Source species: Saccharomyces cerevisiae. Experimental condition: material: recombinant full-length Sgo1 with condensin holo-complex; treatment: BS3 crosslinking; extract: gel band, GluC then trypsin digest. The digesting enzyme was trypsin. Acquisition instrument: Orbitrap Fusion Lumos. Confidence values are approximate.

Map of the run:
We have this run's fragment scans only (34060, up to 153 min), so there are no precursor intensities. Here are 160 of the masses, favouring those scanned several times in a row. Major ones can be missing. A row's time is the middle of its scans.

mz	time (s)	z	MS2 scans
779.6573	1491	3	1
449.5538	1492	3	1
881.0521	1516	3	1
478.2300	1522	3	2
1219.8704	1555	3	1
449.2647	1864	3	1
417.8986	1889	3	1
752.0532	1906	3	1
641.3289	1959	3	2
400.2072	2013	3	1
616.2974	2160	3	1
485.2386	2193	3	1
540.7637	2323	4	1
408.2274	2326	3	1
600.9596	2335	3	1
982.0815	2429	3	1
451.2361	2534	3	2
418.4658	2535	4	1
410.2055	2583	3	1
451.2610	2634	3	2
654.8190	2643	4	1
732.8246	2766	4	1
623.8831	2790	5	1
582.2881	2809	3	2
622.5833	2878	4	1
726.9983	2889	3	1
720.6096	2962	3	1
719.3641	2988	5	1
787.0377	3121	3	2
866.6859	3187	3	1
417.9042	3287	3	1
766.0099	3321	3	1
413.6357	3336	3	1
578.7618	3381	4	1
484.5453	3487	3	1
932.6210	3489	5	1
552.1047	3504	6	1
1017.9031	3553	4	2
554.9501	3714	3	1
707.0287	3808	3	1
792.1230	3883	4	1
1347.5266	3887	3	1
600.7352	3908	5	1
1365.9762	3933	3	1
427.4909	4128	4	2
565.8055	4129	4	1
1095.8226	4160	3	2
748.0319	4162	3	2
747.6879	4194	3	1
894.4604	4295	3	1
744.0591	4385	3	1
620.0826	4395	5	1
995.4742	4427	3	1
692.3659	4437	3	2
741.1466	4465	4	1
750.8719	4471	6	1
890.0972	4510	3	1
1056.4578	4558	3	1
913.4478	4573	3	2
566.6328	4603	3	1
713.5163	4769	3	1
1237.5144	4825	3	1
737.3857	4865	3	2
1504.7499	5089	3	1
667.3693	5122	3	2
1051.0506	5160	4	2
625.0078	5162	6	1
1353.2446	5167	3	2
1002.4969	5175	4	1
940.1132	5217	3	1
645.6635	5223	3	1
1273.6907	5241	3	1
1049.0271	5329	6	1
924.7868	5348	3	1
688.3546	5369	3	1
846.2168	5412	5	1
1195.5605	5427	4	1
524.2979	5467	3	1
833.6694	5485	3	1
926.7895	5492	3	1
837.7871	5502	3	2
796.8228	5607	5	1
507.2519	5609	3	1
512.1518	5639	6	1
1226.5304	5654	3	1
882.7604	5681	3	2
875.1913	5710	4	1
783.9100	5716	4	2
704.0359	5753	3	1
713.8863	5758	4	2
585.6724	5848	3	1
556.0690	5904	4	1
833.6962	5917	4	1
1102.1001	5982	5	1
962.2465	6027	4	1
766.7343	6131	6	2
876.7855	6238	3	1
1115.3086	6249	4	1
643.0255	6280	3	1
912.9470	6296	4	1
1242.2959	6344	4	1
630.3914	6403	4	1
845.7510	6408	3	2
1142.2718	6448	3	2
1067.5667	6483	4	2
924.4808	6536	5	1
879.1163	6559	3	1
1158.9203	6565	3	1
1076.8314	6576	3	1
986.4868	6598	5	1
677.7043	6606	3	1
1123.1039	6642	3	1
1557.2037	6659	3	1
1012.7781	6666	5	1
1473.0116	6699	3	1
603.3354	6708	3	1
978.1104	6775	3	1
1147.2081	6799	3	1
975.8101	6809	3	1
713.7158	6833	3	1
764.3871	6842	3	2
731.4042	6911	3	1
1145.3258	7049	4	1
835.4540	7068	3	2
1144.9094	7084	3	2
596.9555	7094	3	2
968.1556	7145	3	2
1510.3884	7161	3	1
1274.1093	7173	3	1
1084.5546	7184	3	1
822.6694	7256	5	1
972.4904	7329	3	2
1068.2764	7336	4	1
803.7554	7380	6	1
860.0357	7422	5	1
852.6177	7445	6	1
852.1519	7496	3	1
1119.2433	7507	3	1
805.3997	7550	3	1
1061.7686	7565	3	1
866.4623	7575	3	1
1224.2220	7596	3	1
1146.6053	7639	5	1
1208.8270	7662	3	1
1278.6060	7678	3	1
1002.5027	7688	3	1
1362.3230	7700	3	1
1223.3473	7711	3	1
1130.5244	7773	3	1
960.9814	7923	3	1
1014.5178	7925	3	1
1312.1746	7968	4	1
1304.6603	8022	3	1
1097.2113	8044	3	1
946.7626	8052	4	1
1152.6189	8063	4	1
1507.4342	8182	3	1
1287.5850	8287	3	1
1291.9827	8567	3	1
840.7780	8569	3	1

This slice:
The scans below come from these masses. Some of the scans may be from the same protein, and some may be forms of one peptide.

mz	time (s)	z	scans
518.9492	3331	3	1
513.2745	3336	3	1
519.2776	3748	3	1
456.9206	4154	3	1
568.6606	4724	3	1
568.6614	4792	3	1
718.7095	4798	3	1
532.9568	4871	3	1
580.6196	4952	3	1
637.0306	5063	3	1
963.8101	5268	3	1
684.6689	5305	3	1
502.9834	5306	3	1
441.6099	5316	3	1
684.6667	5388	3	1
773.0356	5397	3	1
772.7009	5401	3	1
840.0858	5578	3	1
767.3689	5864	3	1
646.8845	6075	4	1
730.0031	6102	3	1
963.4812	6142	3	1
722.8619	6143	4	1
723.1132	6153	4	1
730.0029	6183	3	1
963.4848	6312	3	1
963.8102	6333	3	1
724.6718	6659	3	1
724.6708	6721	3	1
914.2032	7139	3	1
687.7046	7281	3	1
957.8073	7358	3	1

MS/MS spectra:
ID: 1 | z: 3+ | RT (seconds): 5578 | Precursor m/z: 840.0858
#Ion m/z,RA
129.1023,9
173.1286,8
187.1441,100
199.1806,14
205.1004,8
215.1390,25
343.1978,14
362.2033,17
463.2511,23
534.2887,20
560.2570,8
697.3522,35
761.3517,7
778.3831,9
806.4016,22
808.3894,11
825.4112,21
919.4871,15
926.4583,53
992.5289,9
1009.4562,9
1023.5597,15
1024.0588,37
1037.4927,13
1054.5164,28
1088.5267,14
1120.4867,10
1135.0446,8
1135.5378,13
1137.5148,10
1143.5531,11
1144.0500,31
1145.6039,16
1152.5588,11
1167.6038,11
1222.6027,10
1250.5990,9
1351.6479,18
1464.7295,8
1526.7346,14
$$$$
Shortlist: {"TIQADLNHVTEELQTQYATSQK": "99%"}
Fragment assignments:
129.1023  y1-18
187.1441  a2
215.1390  b2
343.1978  b3
362.2033  y3
463.2511  y4
534.2887  y5
697.3522  y6
806.4016  y21^3
808.3894  y7-17
825.4112  y7
926.4583  y8
1037.4927  y9-17
1054.5164  y9
1088.5267  y19^2
1143.5531  y20-18^2
1144.0500  y20-17^2
1152.5588  y20^2
1167.6038  y10
1222.6027  b11
1351.6479  b12
1464.7295  b13
1526.7346  y13

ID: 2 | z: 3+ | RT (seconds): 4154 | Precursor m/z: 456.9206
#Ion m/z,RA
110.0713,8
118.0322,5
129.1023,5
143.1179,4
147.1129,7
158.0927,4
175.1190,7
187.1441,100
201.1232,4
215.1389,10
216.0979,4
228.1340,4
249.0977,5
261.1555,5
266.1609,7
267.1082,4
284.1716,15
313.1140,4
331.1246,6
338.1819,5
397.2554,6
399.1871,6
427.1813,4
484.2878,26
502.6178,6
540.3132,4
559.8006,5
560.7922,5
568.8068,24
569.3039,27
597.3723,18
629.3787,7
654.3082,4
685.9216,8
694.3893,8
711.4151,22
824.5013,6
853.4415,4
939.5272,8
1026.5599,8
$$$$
Shortlist: {"TIQSDLNLSLHK": "99%"}
Fragment assignments:
110.0713  immonium H
129.1023  y1-18
147.1129  y1
187.1441  a2
201.1232  internal LS
215.1389  b2
216.0979  internal QS
228.1340  internal LN
266.1609  y2-18
284.1716  y2
313.1140  internal QSD-18
331.1246  internal QSD
338.1819  internal SLH
397.2554  y3
484.2878  y4
568.8068  y10-18^2
569.3039  y10-17^2
597.3723  y5
694.3893  y6-17
711.4151  y6
824.5013  y7
939.5272  y8
1026.5599  y9

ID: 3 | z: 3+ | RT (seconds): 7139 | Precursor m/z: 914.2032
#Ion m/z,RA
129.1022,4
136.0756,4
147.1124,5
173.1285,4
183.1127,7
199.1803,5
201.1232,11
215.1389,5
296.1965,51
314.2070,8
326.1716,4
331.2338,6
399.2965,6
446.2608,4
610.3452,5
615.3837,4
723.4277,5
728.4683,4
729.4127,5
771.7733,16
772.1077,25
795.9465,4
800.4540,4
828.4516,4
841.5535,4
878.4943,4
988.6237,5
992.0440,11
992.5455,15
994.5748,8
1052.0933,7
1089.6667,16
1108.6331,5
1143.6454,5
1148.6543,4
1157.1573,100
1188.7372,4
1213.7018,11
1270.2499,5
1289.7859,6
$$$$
Shortlist: none found

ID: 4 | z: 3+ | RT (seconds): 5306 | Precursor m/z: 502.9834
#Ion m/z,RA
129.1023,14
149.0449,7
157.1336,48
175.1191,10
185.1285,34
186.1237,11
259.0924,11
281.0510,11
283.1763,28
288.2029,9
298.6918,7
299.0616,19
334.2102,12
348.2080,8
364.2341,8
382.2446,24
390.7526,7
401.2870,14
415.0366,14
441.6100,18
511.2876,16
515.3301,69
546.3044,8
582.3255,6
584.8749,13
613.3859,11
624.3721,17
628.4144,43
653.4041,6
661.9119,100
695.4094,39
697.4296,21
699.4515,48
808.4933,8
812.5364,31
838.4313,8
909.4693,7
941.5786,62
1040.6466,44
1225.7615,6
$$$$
Shortlist: {"IAPGKVELAINLIR": "99%"}
Fragment assignments:
157.1336  a2
175.1191  y1
185.1285  b2
186.1237  internal GK
283.1763  internal PGK
288.2029  y2
348.2080  b7^2
382.2446  internal PGKV
401.2870  y3
441.6100  y12^3
511.2876  internal PGKVE
515.3301  y4
584.8749  y10^2
613.3859  y11^2
624.3721  internal PGKVEL
628.4144  y5
653.4041  y12-17^2
661.9119  y12^2
695.4094  b7
697.4296  y13^2
699.4515  y6
808.4933  b8
812.5364  y7
941.5786  y8
1040.6466  y9
1225.7615  y11

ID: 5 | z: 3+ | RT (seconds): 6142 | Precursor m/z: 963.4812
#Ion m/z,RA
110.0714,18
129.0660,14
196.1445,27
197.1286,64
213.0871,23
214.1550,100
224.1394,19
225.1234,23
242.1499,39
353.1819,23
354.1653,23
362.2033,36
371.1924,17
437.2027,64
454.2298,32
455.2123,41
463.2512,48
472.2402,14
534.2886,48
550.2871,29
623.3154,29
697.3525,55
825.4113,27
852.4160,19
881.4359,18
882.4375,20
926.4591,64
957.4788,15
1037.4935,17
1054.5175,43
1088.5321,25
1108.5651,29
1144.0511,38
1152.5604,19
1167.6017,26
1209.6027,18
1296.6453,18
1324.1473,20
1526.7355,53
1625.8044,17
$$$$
Compared with scan 1, this peptide measures about 370.19 Da heavier. Recurring here: scan 1's y6, y7, y8, y9, y10, y13, y19^2 and y20^2.
Shortlist: {"QIETIQADLNHVTEELQTQYATSQK": "99%"}
Fragment assignments:
110.0714  immonium H
214.1550  a2
224.1394  b2-18
225.1234  b2-17
242.1499  b2
353.1819  b3-18
354.1653  b3-17
362.2033  y3
371.1924  b3
454.2298  b4-18
455.2123  b4-17
463.2512  y4
472.2402  b4
534.2886  y5
623.3154  b11-18^2
697.3525  y6
825.4113  y7
852.4160  b15-18^2
881.4359  b8-18
882.4375  b8-18 iso1
926.4591  y8
957.4788  precursor-18^3
1037.4935  y9-17
1054.5175  y9
1088.5321  y19^2
1108.5651  b10-18
1144.0511  y20-17^2
1152.5604  y20^2
1167.6017  y10
1296.6453  y11
1324.1473  y23^2
1526.7355  y13
1625.8044  y14

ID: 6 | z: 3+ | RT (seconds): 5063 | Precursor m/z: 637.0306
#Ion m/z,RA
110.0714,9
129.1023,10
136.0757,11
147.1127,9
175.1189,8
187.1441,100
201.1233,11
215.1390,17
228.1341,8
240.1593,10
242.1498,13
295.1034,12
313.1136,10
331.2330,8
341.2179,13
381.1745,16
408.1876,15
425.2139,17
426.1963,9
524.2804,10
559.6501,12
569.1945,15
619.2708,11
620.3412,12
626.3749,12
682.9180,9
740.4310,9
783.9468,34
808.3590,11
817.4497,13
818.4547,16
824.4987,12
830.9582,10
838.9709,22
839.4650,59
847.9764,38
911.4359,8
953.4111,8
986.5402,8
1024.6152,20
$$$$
Compared with scan 2, this peptide measures about 540.33 Da heavier. The peaks in common include scan 2's b2 and y1. Shifted by that mass: that scan's y2 to 824.4987 (y7 here), y4 to 1024.6152 (y9 here).
Shortlist: {"TIQSDLNLSLHKLDLAK": "99%"}
Fragment assignments:
110.0714  immonium H
129.1023  y1-18
147.1127  y1
187.1441  a2
201.1233  y2-17
215.1390  b2
228.1341  internal LN
242.1498  internal IQ
331.2330  y3
341.2179  internal LNL
626.3749  y11^2
682.9180  y12^2
740.4310  y13^2
783.9468  y14^2
824.4987  y7
838.9709  y15-18^2
839.4650  y15-17^2
847.9764  y15^2
1024.6152  y9

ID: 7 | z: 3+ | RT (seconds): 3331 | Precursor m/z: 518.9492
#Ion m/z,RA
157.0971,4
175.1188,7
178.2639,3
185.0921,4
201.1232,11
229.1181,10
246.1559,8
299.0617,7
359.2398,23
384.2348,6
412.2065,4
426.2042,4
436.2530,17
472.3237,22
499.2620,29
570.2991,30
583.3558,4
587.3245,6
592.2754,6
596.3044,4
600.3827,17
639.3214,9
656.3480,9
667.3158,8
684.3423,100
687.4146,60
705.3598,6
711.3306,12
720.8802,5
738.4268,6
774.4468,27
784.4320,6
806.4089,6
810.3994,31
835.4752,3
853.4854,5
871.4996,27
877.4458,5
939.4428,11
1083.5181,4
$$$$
Shortlist: {"RNLDANPSSQIIAR": "99%"}
Fragment assignments:
157.0971  internal PS-28
175.1188  y1
185.0921  internal PS
201.1232  internal LD-28
229.1181  internal LD
246.1559  y2
359.2398  y3
384.2348  b3
426.2042  b8-17^2
436.2530  y8^2
472.3237  y4
499.2620  b4
570.2991  b5
583.3558  y5-17
600.3827  y5
656.3480  a6
667.3158  b6-17
684.3423  b6
687.4146  y6
774.4468  y7
853.4854  y8-18
871.4996  y8
1083.5181  b10

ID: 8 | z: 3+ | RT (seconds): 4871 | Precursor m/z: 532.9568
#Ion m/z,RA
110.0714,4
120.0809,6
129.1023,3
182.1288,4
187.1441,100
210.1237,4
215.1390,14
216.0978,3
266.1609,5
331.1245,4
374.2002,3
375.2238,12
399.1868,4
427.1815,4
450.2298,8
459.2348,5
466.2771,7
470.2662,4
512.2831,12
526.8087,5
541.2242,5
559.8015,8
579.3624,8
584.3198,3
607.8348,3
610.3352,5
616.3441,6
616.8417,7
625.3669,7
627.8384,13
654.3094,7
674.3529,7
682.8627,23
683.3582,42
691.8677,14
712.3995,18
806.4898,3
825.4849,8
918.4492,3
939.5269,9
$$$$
Relative to scan 2, this peptide measures about 228.11 Da heavier. The peaks in common include scan 2's b2. Moved by the same mass: scan 2's y1 to 375.2238 (y3 here), y2 to 512.2831 (y4 here), y3 to 625.3669 (y5 here), y4 to 712.3995 (y6 here), y5 to 825.4849 (y7 here).
Shortlist: {"TIQSDLNLSLHKLD": "99%"}
Fragment assignments:
110.0714  immonium H
187.1441  a2
215.1390  b2
216.0978  internal QS
266.1609  internal HK
331.1245  internal QSD
375.2238  y3
466.2771  internal SLHK
470.2662  y8^2
512.2831  y4
526.8087  y9^2
584.3198  y10^2
625.3669  y5
627.8384  y11^2
682.8627  y12-18^2
683.3582  y12-17^2
691.8677  y12^2
712.3995  y6
825.4849  y7
939.5269  y8

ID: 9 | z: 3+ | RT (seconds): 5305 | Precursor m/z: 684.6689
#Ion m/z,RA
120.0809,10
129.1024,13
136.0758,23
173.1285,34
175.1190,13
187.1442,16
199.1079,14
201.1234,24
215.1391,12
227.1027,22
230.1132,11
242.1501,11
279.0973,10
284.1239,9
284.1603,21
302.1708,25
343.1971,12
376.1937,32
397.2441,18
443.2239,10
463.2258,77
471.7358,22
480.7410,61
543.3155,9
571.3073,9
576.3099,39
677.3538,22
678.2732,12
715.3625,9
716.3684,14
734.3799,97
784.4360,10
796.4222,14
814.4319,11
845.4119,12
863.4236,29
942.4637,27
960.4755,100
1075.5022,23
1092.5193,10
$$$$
Shortlist: {"SITLQGDVYDPEGTLSGGSR": "99%"}
Fragment assignments:
136.0758  immonium Y
173.1285  a2
175.1190  y1
187.1442  internal IT-28
199.1079  internal PE-28
201.1234  b2
215.1391  internal IT
227.1027  internal PE
242.1501  internal LQ
279.0973  internal YD
284.1239  internal PEG
284.1603  b3-18
302.1708  b3
343.1971  internal TLQ
376.1937  y4
397.2441  b4-18
463.2258  y5
471.7358  y10-18^2
480.7410  y10^2
543.3155  b5
576.3099  y6
677.3538  y7
715.3625  b7
716.3684  y8-18
734.3799  y8
796.4222  b8-18
814.4319  b8
845.4119  y9-18
863.4236  y9
942.4637  y10-18
960.4755  y10
1075.5022  y11
1092.5193  b10

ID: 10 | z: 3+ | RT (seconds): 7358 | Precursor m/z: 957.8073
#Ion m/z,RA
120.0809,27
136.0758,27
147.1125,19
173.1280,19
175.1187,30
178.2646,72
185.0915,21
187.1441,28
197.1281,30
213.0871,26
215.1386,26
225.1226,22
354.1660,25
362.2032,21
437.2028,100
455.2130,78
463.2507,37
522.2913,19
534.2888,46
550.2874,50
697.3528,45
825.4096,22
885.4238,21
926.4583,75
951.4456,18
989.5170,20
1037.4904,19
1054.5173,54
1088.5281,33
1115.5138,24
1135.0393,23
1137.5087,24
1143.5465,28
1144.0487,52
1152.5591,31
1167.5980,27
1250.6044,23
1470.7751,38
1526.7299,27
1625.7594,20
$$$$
Against scan 5, this peptide measures about 17.02 Da lighter. The peaks in common include scan 5's y6, y7, y8, y9, y10, y13, y19^2 and y20^2. Moved by the same mass: scan 5's b2 to 225.1226, b3 to 354.1660, b4 to 455.2130.
Shortlist: {"[-17.0265]-QIETIQADLNHVTEELQTQYATSQK": "99%"}
Fragment assignments:
136.0758  immonium Y
147.1125  y1
187.1441  internal TI-28
197.1281  a2
215.1386  internal TI
225.1226  b2
354.1660  b3
362.2032  y3
437.2028  b4-18
455.2130  b4
463.2507  y4
534.2888  y5
550.2874  b5-18
697.3528  y6
825.4096  y7
926.4583  y8
1037.4904  y9-17
1054.5173  y9
1088.5281  y19^2
1143.5465  y20-18^2
1144.0487  y20-17^2
1152.5591  y20^2
1167.5980  y10
1526.7299  y13

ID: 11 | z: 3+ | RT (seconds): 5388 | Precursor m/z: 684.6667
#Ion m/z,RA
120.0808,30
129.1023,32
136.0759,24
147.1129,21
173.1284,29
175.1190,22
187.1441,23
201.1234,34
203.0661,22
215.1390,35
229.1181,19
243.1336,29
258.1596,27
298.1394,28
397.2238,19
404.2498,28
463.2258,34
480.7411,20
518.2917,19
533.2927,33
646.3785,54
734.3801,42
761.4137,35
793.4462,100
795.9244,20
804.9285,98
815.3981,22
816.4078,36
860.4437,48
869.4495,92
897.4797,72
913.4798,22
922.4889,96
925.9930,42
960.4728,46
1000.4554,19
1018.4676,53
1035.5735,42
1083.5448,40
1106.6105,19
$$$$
The same precursor as scan 9. Shared peaks include scan 9's b2, y1, y5, y8, y10 and y10^2.
Shortlist: {"SITLQGDVYDPEGTLSGGSR": "90%"}
Fragment assignments:
136.0759  immonium Y
173.1284  a2
175.1190  y1
201.1234  b2
463.2258  y5
480.7411  y10^2
734.3801  y8
960.4728  y10

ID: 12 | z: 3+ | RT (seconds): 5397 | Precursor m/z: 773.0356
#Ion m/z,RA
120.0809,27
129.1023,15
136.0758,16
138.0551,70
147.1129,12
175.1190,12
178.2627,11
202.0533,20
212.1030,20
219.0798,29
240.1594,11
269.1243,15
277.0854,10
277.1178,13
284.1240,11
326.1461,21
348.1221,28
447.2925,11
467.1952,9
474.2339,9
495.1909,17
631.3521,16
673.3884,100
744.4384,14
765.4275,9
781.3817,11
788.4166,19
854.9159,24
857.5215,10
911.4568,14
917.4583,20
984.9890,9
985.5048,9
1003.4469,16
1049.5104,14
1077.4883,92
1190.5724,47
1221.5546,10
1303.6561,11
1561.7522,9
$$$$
Shortlist: {"AM[+15.9949]EFIFGNSLIC[+57.0215]EDPETAKK at M+1": "99%"}
Fragment assignments:
120.0809  immonium F
129.1023  y1-18
147.1129  y1
219.0798  b2
277.0854  internal M[+15.9949]E
277.1178  internal EF
284.1240  b3-64
348.1221  b3
447.2925  y4
467.1952  a4
495.1909  b4
673.3884  y6
781.3817  y14^2
788.4166  y7
854.9159  y15^2
911.4568  y16^2
917.4583  y8
984.9890  y17^2
1049.5104  y18^2
1077.4883  y9
1190.5724  y10
1303.6561  y11
1561.7522  y14

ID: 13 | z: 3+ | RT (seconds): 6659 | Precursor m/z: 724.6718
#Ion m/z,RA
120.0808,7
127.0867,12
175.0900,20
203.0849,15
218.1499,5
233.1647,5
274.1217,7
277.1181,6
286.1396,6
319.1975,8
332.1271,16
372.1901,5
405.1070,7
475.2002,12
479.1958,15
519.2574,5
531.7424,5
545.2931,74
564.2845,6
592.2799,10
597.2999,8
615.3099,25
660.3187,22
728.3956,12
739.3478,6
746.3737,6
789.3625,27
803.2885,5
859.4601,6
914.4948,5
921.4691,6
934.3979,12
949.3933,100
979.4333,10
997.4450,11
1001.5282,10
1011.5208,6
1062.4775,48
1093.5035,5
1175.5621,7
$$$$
Shortlist: {"AMEFIFGNSLIC[+57.0215]EDPETAK": "99%"}
Fragment assignments:
120.0808  immonium F
175.0900  a2
203.0849  b2
218.1499  y2
274.1217  internal IC[+57.0215]
277.1181  internal EF
319.1975  y3
332.1271  b3
372.1901  internal GNSL
405.1070  internal C[+57.0215]ED
475.2002  y8^2
479.1958  b4
531.7424  y9^2
545.2931  y5
564.2845  a5
592.2799  b5
660.3187  y6
739.3478  b6
789.3625  y7
949.3933  y8
979.4333  b9-18
997.4450  b9
1062.4775  y9
1093.5035  b10-17
1175.5621  y10

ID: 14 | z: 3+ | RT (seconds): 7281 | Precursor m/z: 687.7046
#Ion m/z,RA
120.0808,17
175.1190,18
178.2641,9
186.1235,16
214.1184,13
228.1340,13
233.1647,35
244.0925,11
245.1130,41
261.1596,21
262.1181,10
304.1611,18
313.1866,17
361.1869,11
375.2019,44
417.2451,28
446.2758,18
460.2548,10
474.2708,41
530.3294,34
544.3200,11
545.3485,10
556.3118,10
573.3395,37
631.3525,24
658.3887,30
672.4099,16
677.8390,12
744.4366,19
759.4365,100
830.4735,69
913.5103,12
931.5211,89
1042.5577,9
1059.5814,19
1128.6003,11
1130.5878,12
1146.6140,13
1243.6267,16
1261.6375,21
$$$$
Shortlist: {"LFNVVVQDSQTATQLLER": "99%"}
Fragment assignments:
120.0808  immonium F
175.1190  y1
186.1235  internal NV-28
214.1184  internal NV
228.1340  internal VQ
233.1647  a2
244.0925  internal QD
261.1596  b2
262.1181  internal FN
304.1611  y2
313.1866  internal NVV
361.1869  internal FNV
375.2019  b3
417.2451  y3
446.2758  a4
460.2548  internal FNVV
474.2708  b4
530.3294  y4
545.3485  a5
556.3118  b5-17
573.3395  b5
658.3887  y5
672.4099  b6
759.4365  y6
830.4735  y7
913.5103  y8-18
931.5211  y8
1042.5577  y9-17
1059.5814  y9
1128.6003  y10-18
1130.5878  b10
1146.6140  y10
1243.6267  y11-18
1261.6375  y11

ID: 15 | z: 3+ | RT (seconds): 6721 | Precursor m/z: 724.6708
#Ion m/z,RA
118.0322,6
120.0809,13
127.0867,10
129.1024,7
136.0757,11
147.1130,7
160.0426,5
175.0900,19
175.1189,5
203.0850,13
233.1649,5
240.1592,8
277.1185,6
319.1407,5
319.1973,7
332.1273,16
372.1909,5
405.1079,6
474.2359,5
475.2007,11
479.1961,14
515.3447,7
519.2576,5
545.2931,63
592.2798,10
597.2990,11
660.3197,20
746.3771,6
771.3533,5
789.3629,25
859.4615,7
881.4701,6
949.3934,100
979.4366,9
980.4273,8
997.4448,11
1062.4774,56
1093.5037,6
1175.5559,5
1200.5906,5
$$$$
The same precursor as scan 13. Recurring here: scan 13's y3, y5, y6, y7, y8, y8^2, y9 and y10.
Shortlist: {"AMEFIFGNSLIC[+57.0215]EDPETAK": "99%"}
Fragment assignments:
120.0809  immonium F
129.1024  y1-18
147.1130  y1
175.0900  a2
203.0850  b2
277.1185  internal EF
319.1407  internal FGN
319.1973  y3
332.1273  b3
372.1909  internal GNSL
405.1079  internal C[+57.0215]ED
474.2359  internal SLIC[+57.0215]
475.2007  y8^2
479.1961  b4
545.2931  y5
592.2798  b5
660.3197  y6
771.3533  y7-18
789.3629  y7
949.3934  y8
979.4366  b9-18
980.4273  b9-17
997.4448  b9
1062.4774  y9
1093.5037  b10-17
1175.5559  y10

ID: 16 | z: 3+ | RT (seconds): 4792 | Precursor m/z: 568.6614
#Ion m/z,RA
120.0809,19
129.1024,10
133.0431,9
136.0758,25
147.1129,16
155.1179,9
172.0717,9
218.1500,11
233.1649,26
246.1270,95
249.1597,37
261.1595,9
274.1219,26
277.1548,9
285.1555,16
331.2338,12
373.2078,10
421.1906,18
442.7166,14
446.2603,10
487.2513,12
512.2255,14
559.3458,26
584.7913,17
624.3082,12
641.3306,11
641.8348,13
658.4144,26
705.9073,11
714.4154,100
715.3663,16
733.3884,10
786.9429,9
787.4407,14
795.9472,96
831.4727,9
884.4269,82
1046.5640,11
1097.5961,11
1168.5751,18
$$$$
Shortlist: {"IYTRPISSQVLDLAK": "99%"}
Fragment assignments:
129.1024  y1-18
136.0758  immonium Y
147.1129  y1
218.1500  y2
249.1597  a2
277.1548  b2
331.2338  y3
446.2603  y4
559.3458  y5
658.4144  y6
705.9073  y13-17^2
714.4154  y13^2
786.9429  y14-18^2
787.4407  y14-17^2
795.9472  y14^2
831.4727  b7
1046.5640  b9
Probably co-isolated: C[+57.0215]LFIGNLPYHNPEK (3+, m/z 567.95): b2 274.1219, y3 373.2078, b3 421.1906, y4 487.2513, y5 624.3082, y7 884.4269, y10 1168.5751

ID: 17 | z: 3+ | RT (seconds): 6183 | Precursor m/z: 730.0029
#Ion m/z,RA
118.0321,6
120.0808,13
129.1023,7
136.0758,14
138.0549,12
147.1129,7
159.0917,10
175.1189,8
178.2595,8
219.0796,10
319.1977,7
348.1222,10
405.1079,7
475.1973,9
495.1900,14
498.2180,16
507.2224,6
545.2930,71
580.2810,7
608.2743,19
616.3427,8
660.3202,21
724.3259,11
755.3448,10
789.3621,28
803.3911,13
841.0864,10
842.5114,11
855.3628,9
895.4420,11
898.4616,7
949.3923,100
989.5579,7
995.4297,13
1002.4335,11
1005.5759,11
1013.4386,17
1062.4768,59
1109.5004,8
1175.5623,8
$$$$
Relative to scan 13, this peptide measures about 15.99 Da heavier. Shared peaks include scan 13's y3, y5, y6, y7, y8, y8^2, y9 and y10. Moved by the same mass: scan 13's b2 to 219.0796, b3 to 348.1222, b4 to 495.1900, b5 to 608.2743, b6 to 755.3448.
Shortlist: {"AM[+15.9949]EFIFGNSLIC[+57.0215]EDPETAK": "99%"}
Fragment assignments:
120.0808  immonium F
129.1023  y1-18
147.1129  y1
219.0796  b2
319.1977  y3
348.1222  b3
405.1079  internal C[+57.0215]ED
475.1973  y8^2
495.1900  b4
545.2930  y5
580.2810  a5
608.2743  b5
660.3202  y6
724.3259  precursor-17^3
755.3448  b6
789.3621  y7
949.3923  y8
995.4297  b9-18
1013.4386  b9
1062.4768  y9
1109.5004  b10-17
1175.5623  y10

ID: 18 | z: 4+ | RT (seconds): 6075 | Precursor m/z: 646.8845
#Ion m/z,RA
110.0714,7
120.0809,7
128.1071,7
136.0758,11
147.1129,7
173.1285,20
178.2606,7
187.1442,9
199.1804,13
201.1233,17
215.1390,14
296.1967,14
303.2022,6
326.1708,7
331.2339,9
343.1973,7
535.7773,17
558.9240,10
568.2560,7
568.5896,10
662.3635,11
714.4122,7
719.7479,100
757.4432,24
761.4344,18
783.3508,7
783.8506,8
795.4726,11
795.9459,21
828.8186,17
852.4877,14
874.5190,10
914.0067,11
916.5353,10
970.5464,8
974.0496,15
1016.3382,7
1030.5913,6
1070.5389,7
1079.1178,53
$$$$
Shortlist: {"VTIIPLDKIYTRPISSQVLDLAK at M+1": "99%"}
Fragment assignments:
136.0758  immonium Y
147.1129  y1
173.1285  a2
187.1442  internal TI-28
201.1233  b2
215.1390  internal TI
296.1967  b3-18
326.1708  internal PLD
331.2339  y3
714.4122  y13^2
719.7479  y19^3
757.4432  y20^3
795.9459  y14^2
828.8186  y22^3
852.4877  y15^2
916.5353  y16^2
974.0496  y17^2
1030.5913  y18^2
1079.1178  y19^2

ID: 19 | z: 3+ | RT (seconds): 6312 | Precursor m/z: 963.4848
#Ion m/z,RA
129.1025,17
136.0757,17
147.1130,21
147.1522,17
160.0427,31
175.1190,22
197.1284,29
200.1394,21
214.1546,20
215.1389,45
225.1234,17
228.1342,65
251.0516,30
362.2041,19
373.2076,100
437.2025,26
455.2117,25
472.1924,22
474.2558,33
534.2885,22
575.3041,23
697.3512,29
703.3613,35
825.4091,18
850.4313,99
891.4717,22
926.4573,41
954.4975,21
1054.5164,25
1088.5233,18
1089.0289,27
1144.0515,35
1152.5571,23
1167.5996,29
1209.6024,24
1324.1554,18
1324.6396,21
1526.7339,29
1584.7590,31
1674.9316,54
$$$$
Same precursor as scan 5, but 3 min later. The peaks in common include that scan's y7, y8, y9, y10, y13, y19^2, y20^2 and y23^2.
Shortlist: {"QIETIQADLNHVTEELQTQYATSQK": "99%"}
Fragment assignments:
129.1025  y1-18
136.0757  immonium Y
147.1130  y1
214.1546  a2
225.1234  b2-17
362.2041  y3
455.2117  b4-17
534.2885  y5
575.3041  y10-18^2
697.3512  y6
825.4091  y7
926.4573  y8
1054.5164  y9
1088.5233  y19^2
1089.0289  y19^2 iso1
1144.0515  y20-17^2
1152.5571  y20^2
1167.5996  y10
1324.1554  y23^2
1526.7339  y13

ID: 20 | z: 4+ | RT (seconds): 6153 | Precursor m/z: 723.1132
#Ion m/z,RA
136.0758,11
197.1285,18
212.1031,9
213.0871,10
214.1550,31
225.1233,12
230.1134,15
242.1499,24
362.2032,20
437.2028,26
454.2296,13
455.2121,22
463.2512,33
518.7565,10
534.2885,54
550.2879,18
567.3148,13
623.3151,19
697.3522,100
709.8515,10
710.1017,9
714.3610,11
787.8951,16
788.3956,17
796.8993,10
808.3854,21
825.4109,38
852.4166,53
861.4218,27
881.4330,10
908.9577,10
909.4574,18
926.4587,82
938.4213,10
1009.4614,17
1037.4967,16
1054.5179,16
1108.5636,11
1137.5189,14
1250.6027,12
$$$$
Shortlist: {"QIETIQADLNHVTEELQTQYATSQK at M+1": "90%"}
Fragment assignments:
136.0758  immonium Y
212.1031  internal QT-18
214.1550  a2
225.1233  b2-17
230.1134  internal QT
242.1499  b2
362.2032  y3
454.2296  b4-18
455.2121  b4-17
463.2512  y4
518.7565  y9-18^2
534.2885  y5
567.3148  b5-18
623.3151  b11-18^2
697.3522  y6
787.8951  b14-18^2
788.3956  b14-18^2 iso1
796.8993  b14^2
808.3854  y7-17
825.4109  y7
852.4166  b15-18^2
861.4218  b15^2
881.4330  b8-18
908.9577  b16-18^2
909.4574  b16-17^2
926.4587  y8
1037.4967  y9-17
1054.5179  y9
1108.5636  b10-18

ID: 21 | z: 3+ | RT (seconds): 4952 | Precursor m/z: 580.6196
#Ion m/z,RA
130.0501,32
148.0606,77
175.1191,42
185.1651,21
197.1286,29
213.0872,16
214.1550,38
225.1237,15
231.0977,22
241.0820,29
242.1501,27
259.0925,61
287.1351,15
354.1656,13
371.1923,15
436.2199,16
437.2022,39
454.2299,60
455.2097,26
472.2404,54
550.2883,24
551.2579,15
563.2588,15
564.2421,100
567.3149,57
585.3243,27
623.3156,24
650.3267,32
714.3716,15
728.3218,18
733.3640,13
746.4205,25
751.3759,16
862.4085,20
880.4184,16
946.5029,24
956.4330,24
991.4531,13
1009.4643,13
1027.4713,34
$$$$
Against scan 5, the neutral mass is about 1148.58 Da lighter. Recurring here: that scan's b2, b3 and b4. Moved by the same mass: scan 5's y11 to 148.0606 (y1 here).
Shortlist: {"QIETIQADLNHVTEE": "99%"}
Fragment assignments:
130.0501  y1-18
148.0606  y1
213.0872  internal ET-18
214.1550  a2
225.1237  b2-17
231.0977  internal ET
242.1501  b2
259.0925  y2-18
354.1656  b3-17
371.1923  b3
454.2299  b4-18
455.2097  b4-17
472.2404  b4
567.3149  b5-18
585.3243  b5
623.3156  b11-18^2
728.3218  y6
956.4330  y8
1009.4643  y9-18
1027.4713  y9

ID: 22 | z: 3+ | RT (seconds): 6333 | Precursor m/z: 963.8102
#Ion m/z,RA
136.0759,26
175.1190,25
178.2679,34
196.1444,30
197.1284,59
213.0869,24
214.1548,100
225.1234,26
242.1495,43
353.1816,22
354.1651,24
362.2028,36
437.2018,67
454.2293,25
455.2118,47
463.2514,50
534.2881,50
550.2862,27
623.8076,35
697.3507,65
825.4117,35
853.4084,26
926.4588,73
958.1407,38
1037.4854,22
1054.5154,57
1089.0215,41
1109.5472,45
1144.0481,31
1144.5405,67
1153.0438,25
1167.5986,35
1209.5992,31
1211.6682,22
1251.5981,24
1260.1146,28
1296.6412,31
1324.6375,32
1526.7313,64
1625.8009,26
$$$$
Relative to scan 19, the neutral mass is about 0.98 Da heavier. Recurring here: scan 19's y3, y5, y6, y7, y8, y9, y10 and y13. Shifted by that mass, divided by the ion's charge: scan 19's y19^2 to 1089.0215, y20^2 to 1153.0438, y23^2 to 1324.6375.
Shortlist: {"QIETIQADLN[+0.9840]HVTEELQTQYATSQK": "85%", "none of these": "15%"}
Fragment assignments:
136.0759  immonium Y
214.1548  a2
225.1234  b2-17
242.1495  b2
353.1816  b3-18
354.1651  b3-17
362.2028  y3
454.2293  b4-18
455.2118  b4-17
463.2514  y4
534.2881  y5
623.8076  b11-18^2
697.3507  y6
825.4117  y7
926.4588  y8
958.1407  precursor-17^3
1037.4854  y9-17
1054.5154  y9
1089.0215  y19^2
1109.5472  b10-18
1144.0481  y20-18^2
1144.5405  y20-17^2
1153.0438  y20^2
1167.5986  y10
1209.5992  y21^2
1251.5981  y22-17^2
1260.1146  y22^2
1296.6412  y11
1324.6375  y23^2
1526.7313  y13
1625.8009  y14

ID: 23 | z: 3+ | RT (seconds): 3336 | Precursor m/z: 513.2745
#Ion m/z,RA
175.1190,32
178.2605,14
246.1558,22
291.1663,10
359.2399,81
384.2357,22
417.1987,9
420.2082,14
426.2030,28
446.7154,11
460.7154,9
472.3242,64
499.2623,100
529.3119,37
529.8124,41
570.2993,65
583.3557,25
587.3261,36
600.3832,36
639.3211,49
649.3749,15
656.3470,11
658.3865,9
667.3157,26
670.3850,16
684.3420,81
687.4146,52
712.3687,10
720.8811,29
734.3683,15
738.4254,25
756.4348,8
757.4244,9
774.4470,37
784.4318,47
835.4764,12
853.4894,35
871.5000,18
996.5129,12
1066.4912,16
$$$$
Relative to scan 7, this peptide measures about 17.02 Da lighter. Shared peaks include that scan's y1, y2, y3, y4, y5, y6, y7 and y8. Moved by the same mass: scan 7's b6 to 667.3157, b10 to 1066.4912.
Shortlist: {"RNLDAN[-17.0265]PSSQIIAR": "75%", "none of these": "25%"}
Fragment assignments:
175.1190  y1
246.1558  y2
359.2399  y3
384.2357  b3
417.1987  b8-18^2
426.2030  b8^2
460.7154  b9-18^2
472.3242  y4
499.2623  b4
570.2993  b5
583.3557  y5-17
600.3832  y5
639.3211  a6
667.3157  b6
670.3850  y6-17
687.4146  y6
756.4348  y7-18
757.4244  y7-17
774.4470  y7
853.4894  y8-18
871.5000  y8
1066.4912  b10

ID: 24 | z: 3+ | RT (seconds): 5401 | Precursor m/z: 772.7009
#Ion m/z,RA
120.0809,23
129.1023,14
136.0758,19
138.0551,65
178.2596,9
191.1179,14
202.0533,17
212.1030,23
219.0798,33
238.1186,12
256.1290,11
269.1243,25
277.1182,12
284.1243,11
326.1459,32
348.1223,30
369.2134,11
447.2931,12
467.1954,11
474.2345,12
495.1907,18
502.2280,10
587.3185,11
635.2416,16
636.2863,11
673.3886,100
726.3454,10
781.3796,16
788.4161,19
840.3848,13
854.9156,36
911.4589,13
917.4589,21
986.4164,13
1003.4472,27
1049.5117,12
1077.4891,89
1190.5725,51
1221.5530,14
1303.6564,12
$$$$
Relative to scan 17, the neutral mass is about 128.09 Da heavier. The peaks in common include that scan's b2, b3 and b4. Moved by the same mass: that scan's y3 to 447.2931 (y4 here), y5 to 673.3886 (y6 here), y6 to 788.4161 (y7 here), y7 to 917.4589 (y8 here), y8 to 1077.4891 (y9 here).
Shortlist: {"AM[+15.9949]EFIFGNSLIC[+57.0215]EDPETAKK": "99%"}
Fragment assignments:
120.0809  immonium F
129.1023  y1-18
219.0798  b2
277.1182  internal EF
284.1243  b3-64
348.1223  b3
447.2931  y4
467.1954  a4
495.1907  b4
673.3886  y6
781.3796  y14^2
788.4161  y7
854.9156  y15^2
911.4589  y16^2
917.4589  y8
1049.5117  y18^2
1077.4891  y9
1190.5725  y10
1303.6564  y11

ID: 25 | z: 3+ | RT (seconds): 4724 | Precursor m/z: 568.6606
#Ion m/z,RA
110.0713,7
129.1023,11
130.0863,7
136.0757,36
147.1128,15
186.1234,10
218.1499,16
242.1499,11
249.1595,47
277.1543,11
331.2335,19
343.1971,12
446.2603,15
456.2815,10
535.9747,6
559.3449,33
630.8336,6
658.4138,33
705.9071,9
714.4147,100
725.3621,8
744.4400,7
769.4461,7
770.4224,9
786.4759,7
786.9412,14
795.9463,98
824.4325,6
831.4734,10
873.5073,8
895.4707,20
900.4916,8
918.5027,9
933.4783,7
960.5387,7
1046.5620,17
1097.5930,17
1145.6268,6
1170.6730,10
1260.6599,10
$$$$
Same precursor as scan 16. Recurring here: scan 16's y1, y2, y3, y4, y5, y6, y13^2 and y14^2.
Shortlist: {"IYTRPISSQVLDLAK": "99%"}
Fragment assignments:
129.1023  y1-18
130.0863  y1-17
136.0757  immonium Y
147.1128  y1
218.1499  y2
249.1595  a2
277.1543  b2
331.2335  y3
446.2603  y4
559.3449  y5
658.4138  y6
705.9071  y13-17^2
714.4147  y13^2
744.4400  b6
769.4461  y7-17
786.4759  y7
786.9412  y14-18^2
795.9463  y14^2
831.4734  b7
873.5073  y8
900.4916  b8-18
918.5027  b8
960.5387  y9
1046.5620  b9
1145.6268  b10
1170.6730  y11

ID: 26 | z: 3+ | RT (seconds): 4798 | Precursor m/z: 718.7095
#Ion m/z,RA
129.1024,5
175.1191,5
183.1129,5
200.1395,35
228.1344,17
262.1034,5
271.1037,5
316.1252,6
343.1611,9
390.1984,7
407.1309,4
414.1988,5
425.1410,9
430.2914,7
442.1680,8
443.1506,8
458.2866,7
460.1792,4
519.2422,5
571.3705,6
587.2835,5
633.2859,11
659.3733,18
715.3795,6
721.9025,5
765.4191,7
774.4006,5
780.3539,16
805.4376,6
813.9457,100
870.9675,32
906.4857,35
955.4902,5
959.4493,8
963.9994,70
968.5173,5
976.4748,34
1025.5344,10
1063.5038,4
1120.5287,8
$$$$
Shortlist: {"NLDANPSSQIIARN[+0.9840]EEILR": "98%"}
Fragment assignments:
175.1191  y1
200.1395  a2
228.1344  b2
343.1611  b3
414.1988  b4
659.3733  y5
721.9025  y12^2
765.4191  y13^2
774.4006  y6
805.4376  y14-17^2
813.9457  y14^2
870.9675  y15^2
906.4857  y16^2
955.4902  y17-17^2
963.9994  y17^2

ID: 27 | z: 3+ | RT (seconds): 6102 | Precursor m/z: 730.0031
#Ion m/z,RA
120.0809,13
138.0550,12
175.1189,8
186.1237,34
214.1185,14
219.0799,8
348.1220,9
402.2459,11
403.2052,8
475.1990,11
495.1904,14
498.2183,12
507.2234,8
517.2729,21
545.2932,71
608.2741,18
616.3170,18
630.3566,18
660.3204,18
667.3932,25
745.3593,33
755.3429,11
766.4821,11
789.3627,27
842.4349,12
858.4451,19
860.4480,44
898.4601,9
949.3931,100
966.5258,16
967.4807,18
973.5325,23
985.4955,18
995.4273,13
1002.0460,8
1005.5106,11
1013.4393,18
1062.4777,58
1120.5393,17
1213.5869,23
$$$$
Same precursor as scan 17. Recurring here: scan 17's b6, b9, y5, y6, y7, y8, y8^2 and y9.
Shortlist: {"AM[+15.9949]EFIFGNSLIC[+57.0215]EDPETAK": "99%"}
Fragment assignments:
120.0809  immonium F
219.0799  b2
348.1220  b3
475.1990  y8^2
495.1904  b4
545.2932  y5
608.2741  b5
660.3204  y6
755.3429  b6
789.3627  y7
949.3931  y8
995.4273  b9-18
1013.4393  b9
1062.4777  y9

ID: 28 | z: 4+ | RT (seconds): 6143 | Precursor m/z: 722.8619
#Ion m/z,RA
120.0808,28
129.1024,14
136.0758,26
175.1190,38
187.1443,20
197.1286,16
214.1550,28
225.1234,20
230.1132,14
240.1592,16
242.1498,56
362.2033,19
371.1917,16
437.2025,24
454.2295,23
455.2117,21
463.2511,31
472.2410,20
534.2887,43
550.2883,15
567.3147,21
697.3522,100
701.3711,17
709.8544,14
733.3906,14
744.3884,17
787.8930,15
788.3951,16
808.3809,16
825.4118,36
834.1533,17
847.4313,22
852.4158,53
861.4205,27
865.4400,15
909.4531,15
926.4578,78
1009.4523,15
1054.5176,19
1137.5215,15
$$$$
The same neutral mass as scan 5, in a different charge state and at about the same time. The peaks in common include scan 5's b4, y3, y4, y5, y6, y7, y8 and y9.
Shortlist: {"QIETIQADLNHVTEELQTQYATSQK": "90%"}
Fragment assignments:
129.1024  y1-18
136.0758  immonium Y
214.1550  a2
225.1234  b2-17
230.1132  internal QT
242.1498  b2
362.2033  y3
371.1917  b3
454.2295  b4-18
455.2117  b4-17
463.2511  y4
472.2410  b4
534.2887  y5
567.3147  b5-18
697.3522  y6
787.8930  b14-18^2
788.3951  b14-18^2 iso1
808.3809  y7-17
825.4118  y7
852.4158  b15-18^2
861.4205  b15^2
909.4531  b16-17^2
926.4578  y8
1054.5176  y9

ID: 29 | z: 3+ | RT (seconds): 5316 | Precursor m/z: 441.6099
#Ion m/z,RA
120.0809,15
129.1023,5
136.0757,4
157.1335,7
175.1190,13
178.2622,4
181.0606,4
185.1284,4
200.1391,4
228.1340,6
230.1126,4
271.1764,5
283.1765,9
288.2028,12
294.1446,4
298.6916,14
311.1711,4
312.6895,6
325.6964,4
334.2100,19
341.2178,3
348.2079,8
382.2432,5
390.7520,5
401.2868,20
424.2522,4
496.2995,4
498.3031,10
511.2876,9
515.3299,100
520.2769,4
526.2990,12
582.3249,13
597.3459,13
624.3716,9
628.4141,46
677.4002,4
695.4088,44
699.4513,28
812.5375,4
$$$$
Against scan 4, this peptide measures about 184.12 Da lighter. The peaks in common include scan 4's y1, y2, y3, y4, y5, y6 and y7. Moved by the same mass: that scan's b7 to 511.2876 (b5 here), b8 to 624.3716 (b6 here).
Shortlist: {"PGKVELAINLIR": "99%"}
Fragment assignments:
157.1335  internal LA-28
175.1190  y1
185.1284  internal LA
200.1391  internal IN-28
228.1340  internal IN
271.1764  y2-17
283.1765  b3
288.2028  y2
312.6895  b6^2
341.2178  internal INL
348.2079  b7^2
382.2432  b4
401.2868  y3
498.3031  y4-17
511.2876  b5
515.3299  y4
624.3716  b6
628.4141  y5
677.4002  b7-18
695.4088  b7
699.4513  y6
812.5375  y7

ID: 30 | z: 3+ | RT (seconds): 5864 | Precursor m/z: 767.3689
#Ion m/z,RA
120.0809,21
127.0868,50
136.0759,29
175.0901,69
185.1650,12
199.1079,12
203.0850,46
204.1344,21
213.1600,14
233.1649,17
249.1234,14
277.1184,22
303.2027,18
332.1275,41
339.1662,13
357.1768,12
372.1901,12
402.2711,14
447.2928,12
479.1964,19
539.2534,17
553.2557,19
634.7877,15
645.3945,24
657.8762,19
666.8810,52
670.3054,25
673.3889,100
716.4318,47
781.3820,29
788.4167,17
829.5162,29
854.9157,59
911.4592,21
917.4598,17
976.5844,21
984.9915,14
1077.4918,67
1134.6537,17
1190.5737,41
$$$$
Against scan 24, the neutral mass is about 16.00 Da lighter. Recurring here: scan 24's y6, y7, y8, y9, y10, y14^2, y15^2 and y16^2. Shifted by that mass: scan 24's b2 to 203.0850, b3 to 332.1275, b4 to 479.1964.
Shortlist: {"AMEFIFGNSLIC[+57.0215]EDPETAKK": "99%"}
Fragment assignments:
120.0809  immonium F
175.0901  a2
203.0850  b2
249.1234  internal EF-28
277.1184  internal EF
332.1275  b3
372.1901  internal GNSL
447.2928  y4
479.1964  b4
539.2534  y9^2
673.3889  y6
781.3820  y14^2
788.4167  y7
854.9157  y15^2
911.4592  y16^2
917.4598  y8
984.9915  y17^2
1077.4918  y9
1190.5737  y10

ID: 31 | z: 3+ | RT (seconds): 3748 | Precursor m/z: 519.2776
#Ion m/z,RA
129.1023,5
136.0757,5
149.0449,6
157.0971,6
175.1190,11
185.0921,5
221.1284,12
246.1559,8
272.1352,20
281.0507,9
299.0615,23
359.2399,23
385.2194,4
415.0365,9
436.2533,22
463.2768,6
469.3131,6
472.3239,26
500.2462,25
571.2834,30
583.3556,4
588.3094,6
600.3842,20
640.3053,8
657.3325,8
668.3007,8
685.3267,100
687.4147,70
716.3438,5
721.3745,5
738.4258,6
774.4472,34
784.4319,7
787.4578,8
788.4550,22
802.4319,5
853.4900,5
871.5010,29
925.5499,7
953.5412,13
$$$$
Against scan 7, the neutral mass is about 0.99 Da heavier. Recurring here: that scan's y2, y3, y4, y5, y6, y7, y8 and y8^2. Shifted by that mass: scan 7's b3 to 385.2194, b4 to 500.2462, b5 to 571.2834, b6 to 685.3267.
Shortlist: {"RN[+0.9840]LDANPSSQIIAR": "99%"}
Fragment assignments:
157.0971  internal PS-28
175.1190  y1
185.0921  internal PS
246.1559  y2
272.1352  b2
359.2399  y3
385.2194  b3
436.2533  y8^2
472.3239  y4
500.2462  b4
571.2834  b5
583.3556  y5-17
600.3842  y5
657.3325  a6
668.3007  b6-17
685.3267  b6
687.4147  y6
774.4472  y7
853.4900  y8-18
871.5010  y8

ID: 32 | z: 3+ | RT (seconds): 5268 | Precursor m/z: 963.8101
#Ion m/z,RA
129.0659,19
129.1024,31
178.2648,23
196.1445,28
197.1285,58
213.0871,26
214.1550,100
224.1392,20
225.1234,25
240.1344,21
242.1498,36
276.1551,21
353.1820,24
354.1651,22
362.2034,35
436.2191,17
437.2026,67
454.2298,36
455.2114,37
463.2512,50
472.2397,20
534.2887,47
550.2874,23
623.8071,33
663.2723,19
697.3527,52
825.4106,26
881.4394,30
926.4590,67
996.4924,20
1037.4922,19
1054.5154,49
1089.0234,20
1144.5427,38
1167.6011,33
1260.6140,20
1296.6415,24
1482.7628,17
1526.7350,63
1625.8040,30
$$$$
The same precursor as scan 22, but 18 min earlier. The peaks in common include that scan's y7, y8, y9, y10, y11, y13, y14 and y19^2.
Shortlist: {"QIETIQADLN[+0.9840]HVTEELQTQYATSQK": "80%", "none of these": "20%"}
Fragment assignments:
129.1024  y1-18
214.1550  a2
224.1392  b2-18
225.1234  b2-17
242.1498  b2
353.1820  b3-18
354.1651  b3-17
362.2034  y3
454.2298  b4-18
455.2114  b4-17
463.2512  y4
472.2397  b4
534.2887  y5
623.8071  b11-18^2
697.3527  y6
825.4106  y7
881.4394  b8-18
926.4590  y8
1037.4922  y9-17
1054.5154  y9
1089.0234  y19^2
1144.5427  y20-17^2
1167.6011  y10
1296.6415  y11
1526.7350  y13
1625.8040  y14

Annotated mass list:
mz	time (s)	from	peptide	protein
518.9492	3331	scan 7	RNLDANPSSQIIAR	SMC2
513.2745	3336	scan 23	RNLDAN[-17.0265]PSSQIIAR (uncertain)	SMC2, if the peptide is right
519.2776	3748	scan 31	RN[+0.9840]LDANPSSQIIAR	SMC2
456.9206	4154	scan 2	TIQSDLNLSLHK	SMC2
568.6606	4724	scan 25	IYTRPISSQVLDLAK	SMC2
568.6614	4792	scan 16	IYTRPISSQVLDLAK	SMC2
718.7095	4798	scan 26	NLDANPSSQIIARN[+0.9840]EEILR	SMC2
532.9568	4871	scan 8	TIQSDLNLSLHKLD	SMC2
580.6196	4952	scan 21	QIETIQADLNHVTEE	SMC2
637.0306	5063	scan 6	TIQSDLNLSLHKLDLAK	SMC2
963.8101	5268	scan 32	QIETIQADLN[+0.9840]HVTEELQTQYATSQK (uncertain)	SMC2, if the peptide is right
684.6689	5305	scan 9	SITLQGDVYDPEGTLSGGSR	SMC2
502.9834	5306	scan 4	IAPGKVELAINLIR	SMC2
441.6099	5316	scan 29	PGKVELAINLIR	SMC2
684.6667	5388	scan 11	SITLQGDVYDPEGTLSGGSR	SMC2
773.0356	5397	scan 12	AM[+15.9949]EFIFGNSLIC[+57.0215]EDPETAKK at M+1	SMC2
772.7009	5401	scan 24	AM[+15.9949]EFIFGNSLIC[+57.0215]EDPETAKK	SMC2
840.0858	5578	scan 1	TIQADLNHVTEELQTQYATSQK	SMC2
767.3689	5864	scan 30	AMEFIFGNSLIC[+57.0215]EDPETAKK	SMC2
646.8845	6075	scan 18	VTIIPLDKIYTRPISSQVLDLAK at M+1	SMC2
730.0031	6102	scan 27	AM[+15.9949]EFIFGNSLIC[+57.0215]EDPETAK	SMC2
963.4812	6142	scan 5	QIETIQADLNHVTEELQTQYATSQK	SMC2
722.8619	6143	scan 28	QIETIQADLNHVTEELQTQYATSQK	SMC2
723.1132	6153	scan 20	QIETIQADLNHVTEELQTQYATSQK at M+1	SMC2
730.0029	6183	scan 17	AM[+15.9949]EFIFGNSLIC[+57.0215]EDPETAK	SMC2
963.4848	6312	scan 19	QIETIQADLNHVTEELQTQYATSQK	SMC2
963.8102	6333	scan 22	QIETIQADLN[+0.9840]HVTEELQTQYATSQK	SMC2
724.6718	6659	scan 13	AMEFIFGNSLIC[+57.0215]EDPETAK	SMC2
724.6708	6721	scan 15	AMEFIFGNSLIC[+57.0215]EDPETAK	SMC2
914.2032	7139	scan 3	unlabelled	-
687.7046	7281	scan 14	LFNVVVQDSQTATQLLER	SMC2
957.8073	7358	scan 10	[-17.0265]-QIETIQADLNHVTEELQTQYATSQK	SMC2

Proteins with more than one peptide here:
- Scans 1, 2, 4, 5, 6, 7, 8, 9, 10, 11, 12, 13, 14, 15, 16, 17, 18, 19, 20, 21, 22, 24, 25, 26, 27, 28, 29, 30 and 31: 16 peptides of Structural maintenance of chromosomes protein 2 (SMC2, P38989). These scans cover residues 552-569, 576-598, 600-613, 621-640, 651-670, 689-713 and 716-752 of its 1170 residues. Scans 23 and 32 may belong here too.